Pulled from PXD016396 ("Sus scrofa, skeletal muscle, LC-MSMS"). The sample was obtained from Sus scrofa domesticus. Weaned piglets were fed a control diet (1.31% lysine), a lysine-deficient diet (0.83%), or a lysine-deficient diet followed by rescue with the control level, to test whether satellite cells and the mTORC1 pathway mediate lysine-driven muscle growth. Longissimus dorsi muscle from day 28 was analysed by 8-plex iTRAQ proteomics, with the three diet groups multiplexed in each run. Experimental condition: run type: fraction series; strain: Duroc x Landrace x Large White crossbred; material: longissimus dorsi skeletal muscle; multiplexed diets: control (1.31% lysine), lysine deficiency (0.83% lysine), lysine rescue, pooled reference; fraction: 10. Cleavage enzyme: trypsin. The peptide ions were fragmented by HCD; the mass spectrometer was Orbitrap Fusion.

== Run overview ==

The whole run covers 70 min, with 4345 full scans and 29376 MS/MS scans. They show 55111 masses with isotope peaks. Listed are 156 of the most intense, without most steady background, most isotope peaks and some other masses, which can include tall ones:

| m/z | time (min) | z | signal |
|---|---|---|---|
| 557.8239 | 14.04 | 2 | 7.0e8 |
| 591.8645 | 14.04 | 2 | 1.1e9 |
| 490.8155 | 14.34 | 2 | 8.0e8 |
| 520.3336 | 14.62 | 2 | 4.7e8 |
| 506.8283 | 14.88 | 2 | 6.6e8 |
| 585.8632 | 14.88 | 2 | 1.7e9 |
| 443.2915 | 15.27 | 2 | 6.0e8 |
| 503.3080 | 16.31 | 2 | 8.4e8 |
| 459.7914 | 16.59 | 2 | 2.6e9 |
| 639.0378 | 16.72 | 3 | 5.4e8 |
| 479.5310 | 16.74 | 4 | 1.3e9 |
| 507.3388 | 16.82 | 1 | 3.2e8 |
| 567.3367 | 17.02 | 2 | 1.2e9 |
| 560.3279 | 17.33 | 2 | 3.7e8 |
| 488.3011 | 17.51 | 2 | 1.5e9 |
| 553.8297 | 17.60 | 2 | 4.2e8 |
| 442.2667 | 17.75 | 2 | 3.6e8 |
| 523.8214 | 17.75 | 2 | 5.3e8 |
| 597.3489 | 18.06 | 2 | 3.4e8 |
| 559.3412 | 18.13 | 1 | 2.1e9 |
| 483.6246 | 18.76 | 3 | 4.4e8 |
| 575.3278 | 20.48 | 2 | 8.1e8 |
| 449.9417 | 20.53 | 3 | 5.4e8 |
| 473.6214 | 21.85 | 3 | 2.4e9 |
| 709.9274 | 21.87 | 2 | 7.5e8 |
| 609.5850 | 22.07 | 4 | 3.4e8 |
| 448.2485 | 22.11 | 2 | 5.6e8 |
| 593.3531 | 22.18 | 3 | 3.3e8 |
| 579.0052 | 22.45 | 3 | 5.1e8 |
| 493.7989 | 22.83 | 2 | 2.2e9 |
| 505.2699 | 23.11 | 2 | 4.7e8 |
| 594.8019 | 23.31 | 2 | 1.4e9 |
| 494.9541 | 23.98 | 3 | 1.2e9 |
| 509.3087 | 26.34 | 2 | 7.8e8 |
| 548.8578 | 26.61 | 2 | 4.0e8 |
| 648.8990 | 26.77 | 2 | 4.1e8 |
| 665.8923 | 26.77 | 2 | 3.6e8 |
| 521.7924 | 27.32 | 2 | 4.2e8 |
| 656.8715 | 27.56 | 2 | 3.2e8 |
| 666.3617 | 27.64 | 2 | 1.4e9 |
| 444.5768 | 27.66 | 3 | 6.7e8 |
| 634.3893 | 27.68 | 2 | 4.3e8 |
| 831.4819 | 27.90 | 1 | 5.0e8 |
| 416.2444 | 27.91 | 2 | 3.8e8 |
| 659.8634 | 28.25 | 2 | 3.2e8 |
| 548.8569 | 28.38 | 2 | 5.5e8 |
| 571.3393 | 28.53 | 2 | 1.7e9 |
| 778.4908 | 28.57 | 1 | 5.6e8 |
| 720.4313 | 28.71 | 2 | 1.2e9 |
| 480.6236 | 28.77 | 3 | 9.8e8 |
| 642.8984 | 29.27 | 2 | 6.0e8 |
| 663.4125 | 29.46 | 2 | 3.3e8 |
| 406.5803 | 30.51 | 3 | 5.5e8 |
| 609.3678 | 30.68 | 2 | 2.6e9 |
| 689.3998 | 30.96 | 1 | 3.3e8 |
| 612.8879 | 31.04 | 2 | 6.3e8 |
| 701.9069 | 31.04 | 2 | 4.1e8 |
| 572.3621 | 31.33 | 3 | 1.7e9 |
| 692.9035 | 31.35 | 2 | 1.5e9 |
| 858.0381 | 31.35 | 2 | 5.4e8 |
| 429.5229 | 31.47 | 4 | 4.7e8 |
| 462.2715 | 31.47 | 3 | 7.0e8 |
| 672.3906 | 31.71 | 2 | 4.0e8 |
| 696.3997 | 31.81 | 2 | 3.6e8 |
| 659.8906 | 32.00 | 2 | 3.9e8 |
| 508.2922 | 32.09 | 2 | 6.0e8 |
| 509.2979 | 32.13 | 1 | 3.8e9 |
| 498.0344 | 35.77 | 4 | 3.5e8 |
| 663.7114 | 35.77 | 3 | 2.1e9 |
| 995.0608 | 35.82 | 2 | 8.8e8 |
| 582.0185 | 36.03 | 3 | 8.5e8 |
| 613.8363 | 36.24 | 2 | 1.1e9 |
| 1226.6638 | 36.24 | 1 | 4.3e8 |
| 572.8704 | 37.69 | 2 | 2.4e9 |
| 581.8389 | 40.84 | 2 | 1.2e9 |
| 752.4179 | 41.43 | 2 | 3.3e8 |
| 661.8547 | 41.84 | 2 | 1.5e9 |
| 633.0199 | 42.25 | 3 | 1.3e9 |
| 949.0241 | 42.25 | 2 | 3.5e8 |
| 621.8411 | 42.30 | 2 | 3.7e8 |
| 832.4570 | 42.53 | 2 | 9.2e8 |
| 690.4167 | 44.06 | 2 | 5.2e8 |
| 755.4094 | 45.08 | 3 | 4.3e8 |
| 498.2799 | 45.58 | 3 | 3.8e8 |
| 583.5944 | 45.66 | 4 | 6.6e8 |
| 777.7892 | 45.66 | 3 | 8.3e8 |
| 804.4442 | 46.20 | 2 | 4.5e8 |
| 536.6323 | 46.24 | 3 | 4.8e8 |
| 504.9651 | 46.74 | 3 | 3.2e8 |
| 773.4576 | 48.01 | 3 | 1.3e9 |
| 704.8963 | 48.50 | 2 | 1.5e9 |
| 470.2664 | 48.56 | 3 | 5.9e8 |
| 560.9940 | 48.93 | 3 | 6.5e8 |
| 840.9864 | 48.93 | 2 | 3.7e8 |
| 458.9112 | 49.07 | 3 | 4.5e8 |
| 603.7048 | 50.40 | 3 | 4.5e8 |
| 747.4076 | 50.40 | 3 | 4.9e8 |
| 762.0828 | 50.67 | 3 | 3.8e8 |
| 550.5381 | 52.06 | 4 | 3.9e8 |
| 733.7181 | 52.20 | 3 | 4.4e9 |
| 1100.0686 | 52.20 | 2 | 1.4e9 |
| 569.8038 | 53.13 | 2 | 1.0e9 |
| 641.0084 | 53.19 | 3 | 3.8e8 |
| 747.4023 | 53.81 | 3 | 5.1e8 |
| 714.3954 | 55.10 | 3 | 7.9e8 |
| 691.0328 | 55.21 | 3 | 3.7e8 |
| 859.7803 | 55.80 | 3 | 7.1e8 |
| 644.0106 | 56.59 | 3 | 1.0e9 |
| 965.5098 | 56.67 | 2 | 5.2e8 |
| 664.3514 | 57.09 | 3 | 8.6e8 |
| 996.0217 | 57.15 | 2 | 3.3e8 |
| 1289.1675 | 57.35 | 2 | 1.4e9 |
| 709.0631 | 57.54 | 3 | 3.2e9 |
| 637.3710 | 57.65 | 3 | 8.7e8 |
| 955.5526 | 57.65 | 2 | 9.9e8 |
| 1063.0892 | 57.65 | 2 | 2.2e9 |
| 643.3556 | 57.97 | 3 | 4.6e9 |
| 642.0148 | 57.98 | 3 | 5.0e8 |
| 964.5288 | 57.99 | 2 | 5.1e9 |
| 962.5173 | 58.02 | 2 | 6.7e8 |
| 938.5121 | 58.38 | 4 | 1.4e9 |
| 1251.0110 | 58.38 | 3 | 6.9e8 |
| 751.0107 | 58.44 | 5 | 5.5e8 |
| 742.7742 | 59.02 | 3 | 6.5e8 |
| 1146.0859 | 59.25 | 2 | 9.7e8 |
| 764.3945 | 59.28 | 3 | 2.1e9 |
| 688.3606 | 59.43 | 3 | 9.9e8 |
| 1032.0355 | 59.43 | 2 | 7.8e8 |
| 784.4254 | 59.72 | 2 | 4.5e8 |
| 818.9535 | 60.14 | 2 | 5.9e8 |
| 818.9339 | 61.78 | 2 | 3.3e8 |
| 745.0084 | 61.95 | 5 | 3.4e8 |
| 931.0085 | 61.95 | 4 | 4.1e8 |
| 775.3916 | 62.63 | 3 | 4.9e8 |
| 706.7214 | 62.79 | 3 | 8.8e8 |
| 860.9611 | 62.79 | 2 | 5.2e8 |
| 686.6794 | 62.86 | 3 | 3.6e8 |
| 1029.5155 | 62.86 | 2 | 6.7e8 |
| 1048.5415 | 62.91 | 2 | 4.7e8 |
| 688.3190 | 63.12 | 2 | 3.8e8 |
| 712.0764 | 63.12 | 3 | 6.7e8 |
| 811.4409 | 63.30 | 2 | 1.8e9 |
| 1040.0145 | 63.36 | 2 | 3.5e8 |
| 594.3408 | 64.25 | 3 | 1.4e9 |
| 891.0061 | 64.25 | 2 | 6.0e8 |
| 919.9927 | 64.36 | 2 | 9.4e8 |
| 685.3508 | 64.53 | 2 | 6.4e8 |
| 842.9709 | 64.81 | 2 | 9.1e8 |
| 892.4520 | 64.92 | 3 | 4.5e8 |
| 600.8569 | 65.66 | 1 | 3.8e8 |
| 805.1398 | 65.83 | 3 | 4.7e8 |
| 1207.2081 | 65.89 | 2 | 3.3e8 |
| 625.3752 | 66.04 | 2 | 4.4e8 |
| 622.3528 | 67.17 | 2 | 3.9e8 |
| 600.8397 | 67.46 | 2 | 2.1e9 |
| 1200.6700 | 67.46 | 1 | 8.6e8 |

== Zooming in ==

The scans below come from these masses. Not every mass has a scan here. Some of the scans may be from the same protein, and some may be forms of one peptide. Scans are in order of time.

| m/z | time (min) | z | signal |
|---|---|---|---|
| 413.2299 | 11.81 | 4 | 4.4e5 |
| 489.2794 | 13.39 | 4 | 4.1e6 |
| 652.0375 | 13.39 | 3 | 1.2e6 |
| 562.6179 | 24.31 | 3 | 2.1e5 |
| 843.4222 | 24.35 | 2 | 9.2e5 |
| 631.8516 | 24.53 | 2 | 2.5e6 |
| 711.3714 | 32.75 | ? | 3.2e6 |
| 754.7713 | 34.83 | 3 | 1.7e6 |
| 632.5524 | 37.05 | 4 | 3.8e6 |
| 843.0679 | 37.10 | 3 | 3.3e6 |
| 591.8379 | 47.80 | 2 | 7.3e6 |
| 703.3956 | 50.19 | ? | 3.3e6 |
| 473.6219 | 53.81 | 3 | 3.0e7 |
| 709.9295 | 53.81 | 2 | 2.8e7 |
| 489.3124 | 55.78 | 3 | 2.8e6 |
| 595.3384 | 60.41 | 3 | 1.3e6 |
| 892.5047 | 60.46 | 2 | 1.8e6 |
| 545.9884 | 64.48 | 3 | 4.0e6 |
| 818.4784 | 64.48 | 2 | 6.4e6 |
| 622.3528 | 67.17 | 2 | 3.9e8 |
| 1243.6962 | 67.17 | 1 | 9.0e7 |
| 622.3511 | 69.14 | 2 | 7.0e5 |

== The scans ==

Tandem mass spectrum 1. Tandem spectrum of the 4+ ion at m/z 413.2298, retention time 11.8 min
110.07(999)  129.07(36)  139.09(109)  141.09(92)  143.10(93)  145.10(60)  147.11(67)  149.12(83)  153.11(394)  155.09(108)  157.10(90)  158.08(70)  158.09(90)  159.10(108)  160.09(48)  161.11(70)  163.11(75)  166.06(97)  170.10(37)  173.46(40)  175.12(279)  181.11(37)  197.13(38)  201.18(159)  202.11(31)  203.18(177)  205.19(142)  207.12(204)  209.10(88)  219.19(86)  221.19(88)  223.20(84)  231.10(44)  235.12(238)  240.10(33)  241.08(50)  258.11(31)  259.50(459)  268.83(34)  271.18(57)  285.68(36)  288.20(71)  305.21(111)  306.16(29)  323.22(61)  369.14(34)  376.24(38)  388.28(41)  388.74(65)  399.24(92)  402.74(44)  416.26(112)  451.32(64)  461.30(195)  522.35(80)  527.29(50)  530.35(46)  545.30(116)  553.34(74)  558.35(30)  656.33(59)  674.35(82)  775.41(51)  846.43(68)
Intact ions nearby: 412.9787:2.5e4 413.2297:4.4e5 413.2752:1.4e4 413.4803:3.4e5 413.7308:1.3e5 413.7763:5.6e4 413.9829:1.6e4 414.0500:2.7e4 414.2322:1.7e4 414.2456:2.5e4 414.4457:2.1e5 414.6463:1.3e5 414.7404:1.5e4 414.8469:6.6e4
Sequence: HK[+304.2054]PHATEEQLR (confidence 0.99)
Source protein: Albumin (ALB, P08835)
Peaks accounted for: 175.12 is y(1), 288.20 is y(2), 416.26 is y(3), 545.30 is y(4), 674.35 is y(5), 846.43 is y(7), 285.68 is b(2)^2+, 402.74 is b(4)^2+, 268.83 is b(4)^3+, 158.09 is y(1)-17, 271.18 is y(2)-17, 399.24 is y(3)-17, 527.29 is y(4)-18, 656.33 is y(5)-18, 553.34 is b(2)-17, 306.16 is int. PHA, 110.07 is immonium H

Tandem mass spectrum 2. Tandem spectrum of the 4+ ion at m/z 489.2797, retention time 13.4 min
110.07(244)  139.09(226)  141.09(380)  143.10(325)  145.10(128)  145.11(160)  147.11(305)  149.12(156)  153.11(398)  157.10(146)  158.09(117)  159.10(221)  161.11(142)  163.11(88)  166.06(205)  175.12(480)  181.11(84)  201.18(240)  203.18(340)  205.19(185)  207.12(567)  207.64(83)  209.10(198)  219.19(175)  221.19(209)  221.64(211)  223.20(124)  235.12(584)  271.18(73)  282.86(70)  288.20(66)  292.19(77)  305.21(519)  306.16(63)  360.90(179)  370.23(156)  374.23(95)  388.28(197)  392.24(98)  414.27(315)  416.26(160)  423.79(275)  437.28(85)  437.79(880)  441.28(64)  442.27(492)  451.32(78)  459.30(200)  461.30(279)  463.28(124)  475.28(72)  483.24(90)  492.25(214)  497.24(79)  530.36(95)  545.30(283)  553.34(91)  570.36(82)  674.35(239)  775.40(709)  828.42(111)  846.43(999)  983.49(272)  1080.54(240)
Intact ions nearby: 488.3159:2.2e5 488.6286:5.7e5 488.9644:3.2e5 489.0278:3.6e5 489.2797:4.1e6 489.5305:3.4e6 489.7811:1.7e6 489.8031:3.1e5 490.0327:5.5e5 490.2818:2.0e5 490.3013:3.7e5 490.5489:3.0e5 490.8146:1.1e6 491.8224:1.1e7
Compared with scan 1, this peptide measures about 304.20 Da heavier. The peaks in common include that scan's y(1), y(2), y(3), y(4), y(5) and y(7). Shifted by that mass, divided by the ion's charge: that scan's b(2)^2+ to 437.79, b(4)^3+ to 370.23.
Sequence: [+304.2054]-HK[+304.2054]PHATEEQLR (confidence 0.99)
Source protein: Albumin (ALB, P08835)
Peaks accounted for: 175.12 is y(1), 288.20 is y(2), 416.26 is y(3), 545.30 is y(4), 674.35 is y(5), 775.40 is y(6), 846.43 is y(7), 983.49 is y(8), 492.25 is y(8)^2+, 1080.54 is y(9), 442.27 is b(1), 221.64 is b(1)^2+, 437.79 is b(2)^2+, 292.19 is b(2)^3+, 370.23 is b(4)^3+, 158.09 is y(1)-17, 271.18 is y(2)-17, 828.42 is y(7)-18, 483.24 is y(8)-18^2+, 414.27 is a(1), 181.11 is int. HA-28, 207.12 is int. PH-28, 209.10 is int. HA, 235.12 is int. PH, 306.16 is int. PHA, 110.07 is immonium H

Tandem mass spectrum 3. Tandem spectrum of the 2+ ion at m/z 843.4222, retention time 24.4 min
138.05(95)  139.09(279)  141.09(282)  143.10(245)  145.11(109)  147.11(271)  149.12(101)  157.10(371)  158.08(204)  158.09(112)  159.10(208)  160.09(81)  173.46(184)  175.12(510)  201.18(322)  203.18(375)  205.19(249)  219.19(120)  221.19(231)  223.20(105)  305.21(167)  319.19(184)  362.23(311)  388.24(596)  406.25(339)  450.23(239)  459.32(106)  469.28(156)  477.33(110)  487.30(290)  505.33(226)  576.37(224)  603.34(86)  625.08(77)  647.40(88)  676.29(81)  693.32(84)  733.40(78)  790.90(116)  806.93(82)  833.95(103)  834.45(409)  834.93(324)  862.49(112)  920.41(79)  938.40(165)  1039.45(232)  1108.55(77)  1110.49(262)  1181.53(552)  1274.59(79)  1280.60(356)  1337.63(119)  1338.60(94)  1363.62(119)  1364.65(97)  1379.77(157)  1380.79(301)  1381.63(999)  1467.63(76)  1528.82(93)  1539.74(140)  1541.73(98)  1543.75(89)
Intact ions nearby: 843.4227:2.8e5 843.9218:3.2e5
Sequence: [+304.2054]-TVAATNMNETSSR (confidence 0.99)
Source protein: plus-end-directed kinesin ATPase (A0A8D0V1D6)
Peaks accounted for: 175.12 is y(1), 450.23 is y(4), 693.32 is y(6), 938.40 is y(8), 1039.45 is y(9), 1110.49 is y(10), 1181.53 is y(11), 1280.60 is y(12), 406.25 is b(1), 505.33 is b(2), 576.37 is b(3), 647.40 is b(4), 862.49 is b(6), 158.09 is y(1)-17, 676.29 is y(6)-17, 920.41 is y(8)-18, 477.33 is a(2)

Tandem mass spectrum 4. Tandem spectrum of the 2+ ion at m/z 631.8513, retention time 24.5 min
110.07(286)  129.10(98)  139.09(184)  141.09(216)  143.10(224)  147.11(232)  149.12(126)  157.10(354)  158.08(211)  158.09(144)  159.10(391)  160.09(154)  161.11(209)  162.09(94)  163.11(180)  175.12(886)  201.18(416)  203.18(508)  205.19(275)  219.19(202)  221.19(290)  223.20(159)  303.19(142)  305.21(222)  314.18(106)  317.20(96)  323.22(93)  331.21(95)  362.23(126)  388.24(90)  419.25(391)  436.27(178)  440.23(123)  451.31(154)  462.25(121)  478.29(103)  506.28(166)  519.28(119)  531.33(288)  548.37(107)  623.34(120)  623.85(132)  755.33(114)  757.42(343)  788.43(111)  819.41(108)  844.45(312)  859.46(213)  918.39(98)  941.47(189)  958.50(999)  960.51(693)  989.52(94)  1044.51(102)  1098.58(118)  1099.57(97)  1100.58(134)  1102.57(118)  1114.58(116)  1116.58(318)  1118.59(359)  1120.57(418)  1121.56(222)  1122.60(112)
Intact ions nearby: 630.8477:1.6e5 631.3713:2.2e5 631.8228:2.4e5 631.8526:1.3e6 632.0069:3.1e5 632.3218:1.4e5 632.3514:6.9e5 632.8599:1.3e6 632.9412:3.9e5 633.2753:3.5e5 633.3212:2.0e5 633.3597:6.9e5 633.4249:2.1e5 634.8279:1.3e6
Sequence: [+304.2054]-NSPESIGVR (confidence 0.99)
Source protein: Proteasome adapter and scaffold protein ECM29 (KIAA0368, A0A0B8RVS2)
Peaks accounted for: 175.12 is y(1), 331.21 is y(3), 531.33 is y(5), 757.42 is y(7), 844.45 is y(8), 419.25 is b(1), 506.28 is b(2), 819.41 is b(5), 989.52 is b(7), 158.09 is y(1)-17, 314.18 is y(3)-17, 478.29 is a(2), 623.34 is precursor-17^2+, 623.85 is precursor-17^2+ 13C

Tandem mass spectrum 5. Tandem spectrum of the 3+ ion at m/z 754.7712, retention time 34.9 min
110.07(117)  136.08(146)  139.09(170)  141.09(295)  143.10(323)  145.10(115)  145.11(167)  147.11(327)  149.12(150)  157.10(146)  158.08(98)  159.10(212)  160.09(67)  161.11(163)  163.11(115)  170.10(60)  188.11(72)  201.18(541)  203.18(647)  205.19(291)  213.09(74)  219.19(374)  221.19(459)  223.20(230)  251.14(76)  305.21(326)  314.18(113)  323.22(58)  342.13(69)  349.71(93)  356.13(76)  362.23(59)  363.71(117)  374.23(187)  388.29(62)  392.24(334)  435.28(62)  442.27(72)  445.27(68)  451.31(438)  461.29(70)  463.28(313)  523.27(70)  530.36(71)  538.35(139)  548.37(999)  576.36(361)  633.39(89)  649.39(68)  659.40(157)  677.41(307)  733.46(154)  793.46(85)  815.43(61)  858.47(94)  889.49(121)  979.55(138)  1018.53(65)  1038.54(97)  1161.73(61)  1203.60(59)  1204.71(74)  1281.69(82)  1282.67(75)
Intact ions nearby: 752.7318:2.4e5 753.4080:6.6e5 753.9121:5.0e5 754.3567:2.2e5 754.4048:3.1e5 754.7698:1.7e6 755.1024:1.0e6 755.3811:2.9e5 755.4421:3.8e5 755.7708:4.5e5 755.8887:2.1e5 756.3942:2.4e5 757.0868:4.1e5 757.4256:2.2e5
Sequence: [+304.2054]-SALTPDETYK[+304.2054]PK[+304.2054] (confidence 0.99)
Source protein: Albumin (ALB, P08835)
Peaks accounted for: 451.31 is y(1), 548.37 is y(2), 392.24 is b(1), 463.28 is b(2), 576.36 is b(3), 677.41 is b(4), 889.49 is b(6), 1018.53 is b(7), 530.36 is y(2)-18, 445.27 is b(2)-18, 659.40 is b(4)-18, 435.28 is a(2), 342.13 is int. PDE, 1038.54 is int. PDETYK[+304.2054], 136.08 is immonium Y

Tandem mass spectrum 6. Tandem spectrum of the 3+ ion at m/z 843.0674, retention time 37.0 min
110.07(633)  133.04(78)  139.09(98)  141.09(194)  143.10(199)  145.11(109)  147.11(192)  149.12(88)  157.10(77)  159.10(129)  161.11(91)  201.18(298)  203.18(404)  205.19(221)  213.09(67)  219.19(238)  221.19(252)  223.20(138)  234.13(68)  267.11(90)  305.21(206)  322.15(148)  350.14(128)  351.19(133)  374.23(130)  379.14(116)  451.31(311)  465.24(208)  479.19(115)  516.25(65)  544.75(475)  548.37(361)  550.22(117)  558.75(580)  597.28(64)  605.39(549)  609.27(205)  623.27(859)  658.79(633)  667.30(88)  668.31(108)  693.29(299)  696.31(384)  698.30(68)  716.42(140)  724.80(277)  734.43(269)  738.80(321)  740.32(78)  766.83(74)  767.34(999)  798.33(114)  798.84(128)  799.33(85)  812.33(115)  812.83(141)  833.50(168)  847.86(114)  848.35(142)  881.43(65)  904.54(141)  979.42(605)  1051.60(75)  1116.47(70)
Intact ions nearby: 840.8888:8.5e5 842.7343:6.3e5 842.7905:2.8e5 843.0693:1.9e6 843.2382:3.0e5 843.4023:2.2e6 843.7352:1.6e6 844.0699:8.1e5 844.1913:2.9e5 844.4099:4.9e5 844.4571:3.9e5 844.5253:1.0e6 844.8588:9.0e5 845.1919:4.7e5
Sequence: [+304.2054]-C[+57.0215]C[+57.0215]AAPDHEAC[+57.0215]FAVEGPK[+304.2054] (confidence 0.99)
Source protein: Albumin (ALB, P08835)
Peaks accounted for: 451.31 is y(1), 548.37 is y(2), 605.39 is y(3), 734.43 is y(4), 833.50 is y(5), 904.54 is y(6), 1051.60 is y(7), 465.24 is b(1), 696.31 is b(3), 767.34 is b(4), 979.42 is b(6), 1116.47 is b(7), 558.75 is b(7)^2+, 623.27 is b(8)^2+, 658.79 is b(9)^2+, 738.80 is b(10)^2+, 812.33 is b(11)^2+, 847.86 is b(12)^2+, 716.42 is y(4)-18, 597.28 is a(2), 668.31 is a(3), 213.09 is int. PD, 267.11 is int. HE, 350.14 is int. PDH, 379.14 is int. AC[+57.0215]F, 479.19 is int. PDHE, 550.22 is int. PDHEA, 110.07 is immonium H, 133.04 is immonium C(cam), 812.83 is b(11)^2+ 13C, 848.35 is b(12)^2+ 13C

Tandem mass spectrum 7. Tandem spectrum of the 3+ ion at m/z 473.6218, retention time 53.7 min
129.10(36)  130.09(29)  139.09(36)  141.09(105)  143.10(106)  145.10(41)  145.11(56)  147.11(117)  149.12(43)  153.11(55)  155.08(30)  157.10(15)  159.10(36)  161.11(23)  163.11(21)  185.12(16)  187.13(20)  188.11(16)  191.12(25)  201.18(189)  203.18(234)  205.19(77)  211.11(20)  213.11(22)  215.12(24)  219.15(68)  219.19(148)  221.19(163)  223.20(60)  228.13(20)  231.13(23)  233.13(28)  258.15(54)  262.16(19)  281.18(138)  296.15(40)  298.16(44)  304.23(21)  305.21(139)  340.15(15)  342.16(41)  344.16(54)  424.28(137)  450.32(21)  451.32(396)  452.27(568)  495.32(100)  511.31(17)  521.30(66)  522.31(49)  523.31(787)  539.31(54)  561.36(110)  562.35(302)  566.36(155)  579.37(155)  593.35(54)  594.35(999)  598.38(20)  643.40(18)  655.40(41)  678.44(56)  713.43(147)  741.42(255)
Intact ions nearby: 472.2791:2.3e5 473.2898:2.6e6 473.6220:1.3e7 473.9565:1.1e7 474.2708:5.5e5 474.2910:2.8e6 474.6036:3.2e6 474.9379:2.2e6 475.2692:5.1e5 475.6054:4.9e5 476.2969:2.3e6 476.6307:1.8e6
Sequence: [+304.2054]-FAAFVQK[+304.2054] (confidence 0.99)
Source protein: Albumin (ALB, P08835)
Peaks accounted for: 451.32 is y(1), 579.37 is y(2), 678.44 is y(3), 452.27 is b(1), 523.31 is b(2), 594.35 is b(3), 741.42 is b(4), 561.36 is y(2)-18, 562.35 is y(2)-17, 424.28 is a(1), 495.32 is a(2), 566.36 is a(3), 713.43 is a(4), 228.13 is int. VQ

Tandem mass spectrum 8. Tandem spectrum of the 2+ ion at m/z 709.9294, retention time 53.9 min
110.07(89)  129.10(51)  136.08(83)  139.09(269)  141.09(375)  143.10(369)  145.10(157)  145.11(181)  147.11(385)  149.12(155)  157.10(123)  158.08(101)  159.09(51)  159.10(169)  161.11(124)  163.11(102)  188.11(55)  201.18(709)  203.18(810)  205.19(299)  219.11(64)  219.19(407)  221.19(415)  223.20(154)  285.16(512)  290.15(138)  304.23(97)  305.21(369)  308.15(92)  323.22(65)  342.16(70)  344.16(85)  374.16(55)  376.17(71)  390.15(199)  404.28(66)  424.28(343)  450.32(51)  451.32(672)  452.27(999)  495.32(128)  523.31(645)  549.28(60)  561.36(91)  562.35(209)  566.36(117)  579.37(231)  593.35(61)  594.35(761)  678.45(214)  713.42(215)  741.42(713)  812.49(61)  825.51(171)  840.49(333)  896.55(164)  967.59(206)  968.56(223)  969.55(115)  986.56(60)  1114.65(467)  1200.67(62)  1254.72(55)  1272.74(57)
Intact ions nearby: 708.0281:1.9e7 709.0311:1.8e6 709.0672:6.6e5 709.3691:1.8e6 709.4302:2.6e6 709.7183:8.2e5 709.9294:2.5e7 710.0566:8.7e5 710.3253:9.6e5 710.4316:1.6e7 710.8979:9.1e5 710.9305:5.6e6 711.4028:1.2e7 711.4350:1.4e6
The same neutral mass as scan 7, in a different charge state and at about the same time. The peaks in common include that scan's b(1), b(2), b(3), b(4), y(1), y(2) and y(3).
Sequence: [+304.2054]-FAAFVQK[+304.2054] (confidence 0.99)
Source protein: Albumin (ALB, P08835)
Peaks accounted for: 451.32 is y(1), 579.37 is y(2), 678.45 is y(3), 825.51 is y(4), 896.55 is y(5), 967.59 is y(6), 452.27 is b(1), 523.31 is b(2), 594.35 is b(3), 741.42 is b(4), 840.49 is b(5), 968.56 is b(6), 561.36 is y(2)-18, 562.35 is y(2)-17, 424.28 is a(1), 495.32 is a(2), 566.36 is a(3), 713.42 is a(4), 812.49 is a(5), 219.11 is int. AF, 290.15 is int. AAF

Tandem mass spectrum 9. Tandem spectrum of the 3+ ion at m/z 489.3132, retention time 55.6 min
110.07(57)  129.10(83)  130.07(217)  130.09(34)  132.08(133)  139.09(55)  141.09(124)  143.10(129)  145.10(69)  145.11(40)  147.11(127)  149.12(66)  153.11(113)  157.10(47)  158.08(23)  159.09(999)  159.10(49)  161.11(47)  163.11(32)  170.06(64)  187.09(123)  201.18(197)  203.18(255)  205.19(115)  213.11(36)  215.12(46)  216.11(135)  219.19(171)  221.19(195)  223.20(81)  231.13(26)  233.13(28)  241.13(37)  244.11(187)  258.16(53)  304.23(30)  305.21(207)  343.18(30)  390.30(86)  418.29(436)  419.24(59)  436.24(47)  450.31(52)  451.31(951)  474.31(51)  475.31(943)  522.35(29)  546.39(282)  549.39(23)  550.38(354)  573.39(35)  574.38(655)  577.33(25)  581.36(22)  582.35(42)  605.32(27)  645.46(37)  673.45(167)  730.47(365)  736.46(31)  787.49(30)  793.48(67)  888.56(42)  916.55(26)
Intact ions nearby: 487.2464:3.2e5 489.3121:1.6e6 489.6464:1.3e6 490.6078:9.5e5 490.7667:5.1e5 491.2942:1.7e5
Sequence: [+304.2054]-IGVVGWVK[+304.2054] (confidence 0.99)
Source protein: Acylphosphatase-2 (ACYP2, P00819)
Peaks accounted for: 451.31 is y(1), 550.38 is y(2), 736.46 is y(3), 793.48 is y(4), 418.29 is b(1), 475.31 is b(2), 574.38 is b(3), 673.45 is b(4), 730.47 is b(5), 916.55 is b(6), 390.30 is a(1), 546.39 is a(3), 645.46 is a(4), 888.56 is a(6), 129.10 is int. GV-28, 157.10 is int. GV, 216.11 is int. GW-28, 244.11 is int. GW, 159.09 is immonium W

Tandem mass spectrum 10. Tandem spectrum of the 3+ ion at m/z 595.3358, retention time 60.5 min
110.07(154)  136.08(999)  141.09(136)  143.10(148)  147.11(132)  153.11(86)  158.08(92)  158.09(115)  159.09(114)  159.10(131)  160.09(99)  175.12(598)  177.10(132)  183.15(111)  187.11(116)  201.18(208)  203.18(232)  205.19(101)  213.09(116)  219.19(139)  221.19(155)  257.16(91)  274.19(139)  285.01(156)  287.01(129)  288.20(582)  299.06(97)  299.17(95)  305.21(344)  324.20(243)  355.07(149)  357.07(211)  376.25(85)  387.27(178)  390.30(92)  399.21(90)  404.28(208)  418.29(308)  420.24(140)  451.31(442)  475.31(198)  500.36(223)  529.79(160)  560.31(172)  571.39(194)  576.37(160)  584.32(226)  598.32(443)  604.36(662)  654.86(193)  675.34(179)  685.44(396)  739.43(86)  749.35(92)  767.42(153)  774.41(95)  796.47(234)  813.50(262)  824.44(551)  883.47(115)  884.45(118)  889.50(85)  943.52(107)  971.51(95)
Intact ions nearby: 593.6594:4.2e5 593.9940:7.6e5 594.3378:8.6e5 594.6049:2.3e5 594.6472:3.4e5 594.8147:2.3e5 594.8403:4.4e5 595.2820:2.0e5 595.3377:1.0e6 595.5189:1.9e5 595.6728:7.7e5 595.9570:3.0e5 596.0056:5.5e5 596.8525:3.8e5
Sequence: [+304.2054]-LGEYGFQNALIVR (confidence 0.99)
Source protein: Albumin (ALB, P08835)
Peaks accounted for: 175.12 is y(1), 274.19 is y(2), 387.27 is y(3), 500.36 is y(4), 571.39 is y(5), 685.44 is y(6), 813.50 is y(7), 418.29 is b(1), 475.31 is b(2), 604.36 is b(3), 767.42 is b(4), 824.44 is b(5), 971.51 is b(6), 158.09 is y(1)-17, 257.16 is y(2)-17, 796.47 is y(7)-17, 943.52 is y(8)-17, 675.34 is y(12)-17^2+, 390.30 is a(1), 576.37 is a(3), 739.43 is a(4), 299.17 is int. NAL, 136.08 is immonium Y

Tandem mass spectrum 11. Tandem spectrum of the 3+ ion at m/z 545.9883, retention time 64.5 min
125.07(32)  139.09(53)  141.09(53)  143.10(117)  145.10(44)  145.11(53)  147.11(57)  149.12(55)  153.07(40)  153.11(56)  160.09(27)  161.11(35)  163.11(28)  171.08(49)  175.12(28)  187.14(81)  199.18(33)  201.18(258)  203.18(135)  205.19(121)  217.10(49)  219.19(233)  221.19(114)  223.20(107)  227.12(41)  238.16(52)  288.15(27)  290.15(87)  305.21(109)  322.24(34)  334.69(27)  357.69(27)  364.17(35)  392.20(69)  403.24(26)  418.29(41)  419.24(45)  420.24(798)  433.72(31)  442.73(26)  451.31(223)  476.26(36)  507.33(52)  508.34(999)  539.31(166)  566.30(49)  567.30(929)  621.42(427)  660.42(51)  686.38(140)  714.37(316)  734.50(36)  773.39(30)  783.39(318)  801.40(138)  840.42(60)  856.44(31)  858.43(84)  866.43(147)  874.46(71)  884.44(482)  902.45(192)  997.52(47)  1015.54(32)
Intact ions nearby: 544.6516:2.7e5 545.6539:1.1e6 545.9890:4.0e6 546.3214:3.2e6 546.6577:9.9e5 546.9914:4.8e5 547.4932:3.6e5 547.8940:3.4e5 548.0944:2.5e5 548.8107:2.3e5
Sequence: [+304.2054]-DFFSTILGK[+304.2054] (confidence 0.99)
Source protein: Glutathione S-transferase kappa 1 (A0A480THA1)
Peaks accounted for: 451.31 is y(1), 508.34 is y(2), 621.42 is y(3), 734.50 is y(4), 420.24 is b(1), 567.30 is b(2), 714.37 is b(3), 801.40 is b(4), 902.45 is b(5), 1015.54 is b(6), 783.39 is b(4)-18, 884.44 is b(5)-18, 997.52 is b(6)-18, 539.31 is a(2), 686.38 is a(3), 874.46 is a(5)

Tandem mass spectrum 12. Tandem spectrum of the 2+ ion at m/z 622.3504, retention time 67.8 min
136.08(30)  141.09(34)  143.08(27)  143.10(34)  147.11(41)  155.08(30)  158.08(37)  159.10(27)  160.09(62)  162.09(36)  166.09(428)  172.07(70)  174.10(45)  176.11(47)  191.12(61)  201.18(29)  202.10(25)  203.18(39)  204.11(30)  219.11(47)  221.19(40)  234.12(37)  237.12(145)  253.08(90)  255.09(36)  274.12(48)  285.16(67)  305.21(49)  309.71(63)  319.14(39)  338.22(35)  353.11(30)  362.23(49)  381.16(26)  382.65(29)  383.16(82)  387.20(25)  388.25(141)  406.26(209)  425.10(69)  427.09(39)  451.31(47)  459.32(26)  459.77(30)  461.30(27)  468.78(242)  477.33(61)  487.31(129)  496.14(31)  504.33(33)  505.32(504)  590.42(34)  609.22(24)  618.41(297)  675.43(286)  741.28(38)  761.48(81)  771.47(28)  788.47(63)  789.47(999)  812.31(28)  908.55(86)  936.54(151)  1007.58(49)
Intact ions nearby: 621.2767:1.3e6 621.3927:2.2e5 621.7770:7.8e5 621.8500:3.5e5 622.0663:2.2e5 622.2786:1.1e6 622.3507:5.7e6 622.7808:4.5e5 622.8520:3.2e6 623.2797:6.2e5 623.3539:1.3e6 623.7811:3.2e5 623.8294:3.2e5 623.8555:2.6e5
Sequence: [+304.2054]-TVLGNFAAF (confidence 0.99)
Source protein: Albumin (ALB, P08835)
Peaks accounted for: 166.09 is y(1), 237.12 is y(2), 406.26 is b(1), 505.32 is b(2), 618.41 is b(3), 675.43 is b(4), 789.47 is b(5), 936.54 is b(6), 1007.58 is b(7), 219.11 is y(2)-18, 487.31 is b(2)-18, 771.47 is b(5)-18, 477.33 is a(2), 590.42 is a(3), 761.48 is a(5), 908.55 is a(6), 143.08 is int. AA, 172.07 is int. GN, 319.14 is int. GNF

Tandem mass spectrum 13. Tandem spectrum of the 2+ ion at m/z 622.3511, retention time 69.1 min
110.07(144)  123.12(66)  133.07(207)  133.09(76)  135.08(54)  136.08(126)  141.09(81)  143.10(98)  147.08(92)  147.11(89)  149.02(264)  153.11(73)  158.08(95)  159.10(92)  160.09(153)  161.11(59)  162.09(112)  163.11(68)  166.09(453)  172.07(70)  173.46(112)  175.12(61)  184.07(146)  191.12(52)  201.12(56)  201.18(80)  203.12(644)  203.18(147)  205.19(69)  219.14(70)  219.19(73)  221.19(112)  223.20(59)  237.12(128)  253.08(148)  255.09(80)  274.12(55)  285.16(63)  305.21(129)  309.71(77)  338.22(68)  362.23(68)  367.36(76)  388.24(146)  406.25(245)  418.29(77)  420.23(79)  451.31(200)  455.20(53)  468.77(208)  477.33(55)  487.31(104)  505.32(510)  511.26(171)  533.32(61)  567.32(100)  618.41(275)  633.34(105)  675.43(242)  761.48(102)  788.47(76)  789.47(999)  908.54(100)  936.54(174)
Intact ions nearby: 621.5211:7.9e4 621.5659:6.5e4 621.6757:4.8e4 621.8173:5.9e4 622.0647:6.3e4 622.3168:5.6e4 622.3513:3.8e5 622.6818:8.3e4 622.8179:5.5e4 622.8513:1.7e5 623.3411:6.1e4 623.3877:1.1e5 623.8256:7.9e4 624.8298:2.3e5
Same precursor as scan 12. Shared peaks include scan 12's b(1), b(2), b(3), b(4), b(5), b(6), y(1) and y(2).
Sequence: [+304.2054]-TVLGNFAAF (confidence 0.99)
Source protein: Albumin (ALB, P08835)
Peaks accounted for: 166.09 is y(1), 237.12 is y(2), 406.25 is b(1), 505.32 is b(2), 618.41 is b(3), 675.43 is b(4), 789.47 is b(5), 936.54 is b(6), 487.31 is b(2)-18, 477.33 is a(2), 908.54 is a(6), 285.16 is int. LGN

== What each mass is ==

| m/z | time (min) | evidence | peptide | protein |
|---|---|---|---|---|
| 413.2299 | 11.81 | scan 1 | HK[+304.2054]PHATEEQLR | ALB |
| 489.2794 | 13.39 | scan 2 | [+304.2054]-HK[+304.2054]PHATEEQLR | ALB |
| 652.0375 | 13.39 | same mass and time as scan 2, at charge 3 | [+304.2054]-HK[+304.2054]PHATEEQLR | ALB |
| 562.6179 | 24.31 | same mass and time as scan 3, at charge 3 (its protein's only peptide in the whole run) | [+304.2054]-TVAATNMNETSSR | plus-end-directed kinesin ATPase (A0A8D0V1D6) (rests on one peptide) |
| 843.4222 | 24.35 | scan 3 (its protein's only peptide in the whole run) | [+304.2054]-TVAATNMNETSSR | plus-end-directed kinesin ATPase (A0A8D0V1D6) (rests on one peptide) |
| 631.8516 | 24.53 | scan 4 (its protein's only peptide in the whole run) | [+304.2054]-NSPESIGVR | Proteasome adapter and scaffold protein ECM29 (A0A0B8RVS2) (rests on one peptide) |
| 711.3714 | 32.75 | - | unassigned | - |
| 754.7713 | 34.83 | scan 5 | [+304.2054]-SALTPDETYK[+304.2054]PK[+304.2054] | ALB |
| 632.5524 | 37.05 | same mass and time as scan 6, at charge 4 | [+304.2054]-C[+57.0215]C[+57.0215]AAPDHEAC[+57.0215]FAVEGPK[+304.2054] | ALB |
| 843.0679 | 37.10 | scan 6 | [+304.2054]-C[+57.0215]C[+57.0215]AAPDHEAC[+57.0215]FAVEGPK[+304.2054] | ALB |
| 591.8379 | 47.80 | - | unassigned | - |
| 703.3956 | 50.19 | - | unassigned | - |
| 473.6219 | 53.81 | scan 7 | [+304.2054]-FAAFVQK[+304.2054] | ALB |
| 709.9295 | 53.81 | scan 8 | [+304.2054]-FAAFVQK[+304.2054] | ALB |
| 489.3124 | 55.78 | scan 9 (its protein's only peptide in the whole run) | [+304.2054]-IGVVGWVK[+304.2054] | ACYP2 (rests on one peptide) |
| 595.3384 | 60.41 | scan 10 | [+304.2054]-LGEYGFQNALIVR | ALB |
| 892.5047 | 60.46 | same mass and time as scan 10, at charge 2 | [+304.2054]-LGEYGFQNALIVR | ALB |
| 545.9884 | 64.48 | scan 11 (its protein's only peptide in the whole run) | [+304.2054]-DFFSTILGK[+304.2054] | Glutathione S-transferase kappa 1 (A0A480THA1) (rests on one peptide) |
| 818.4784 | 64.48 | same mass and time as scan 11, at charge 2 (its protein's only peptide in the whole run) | [+304.2054]-DFFSTILGK[+304.2054] | Glutathione S-transferase kappa 1 (A0A480THA1) (rests on one peptide) |
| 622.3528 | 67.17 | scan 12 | [+304.2054]-TVLGNFAAF | ALB |
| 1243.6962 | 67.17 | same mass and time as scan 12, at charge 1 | [+304.2054]-TVLGNFAAF | ALB |
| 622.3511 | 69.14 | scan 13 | [+304.2054]-TVLGNFAAF | ALB |

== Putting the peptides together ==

- Scans 1, 2, 5, 6, 7, 8, 10, 12 and 13: 6 peptides of Albumin (ALB, P08835). These scans cover residues 421-433, 512-523 and 558-597 of its 607 residues.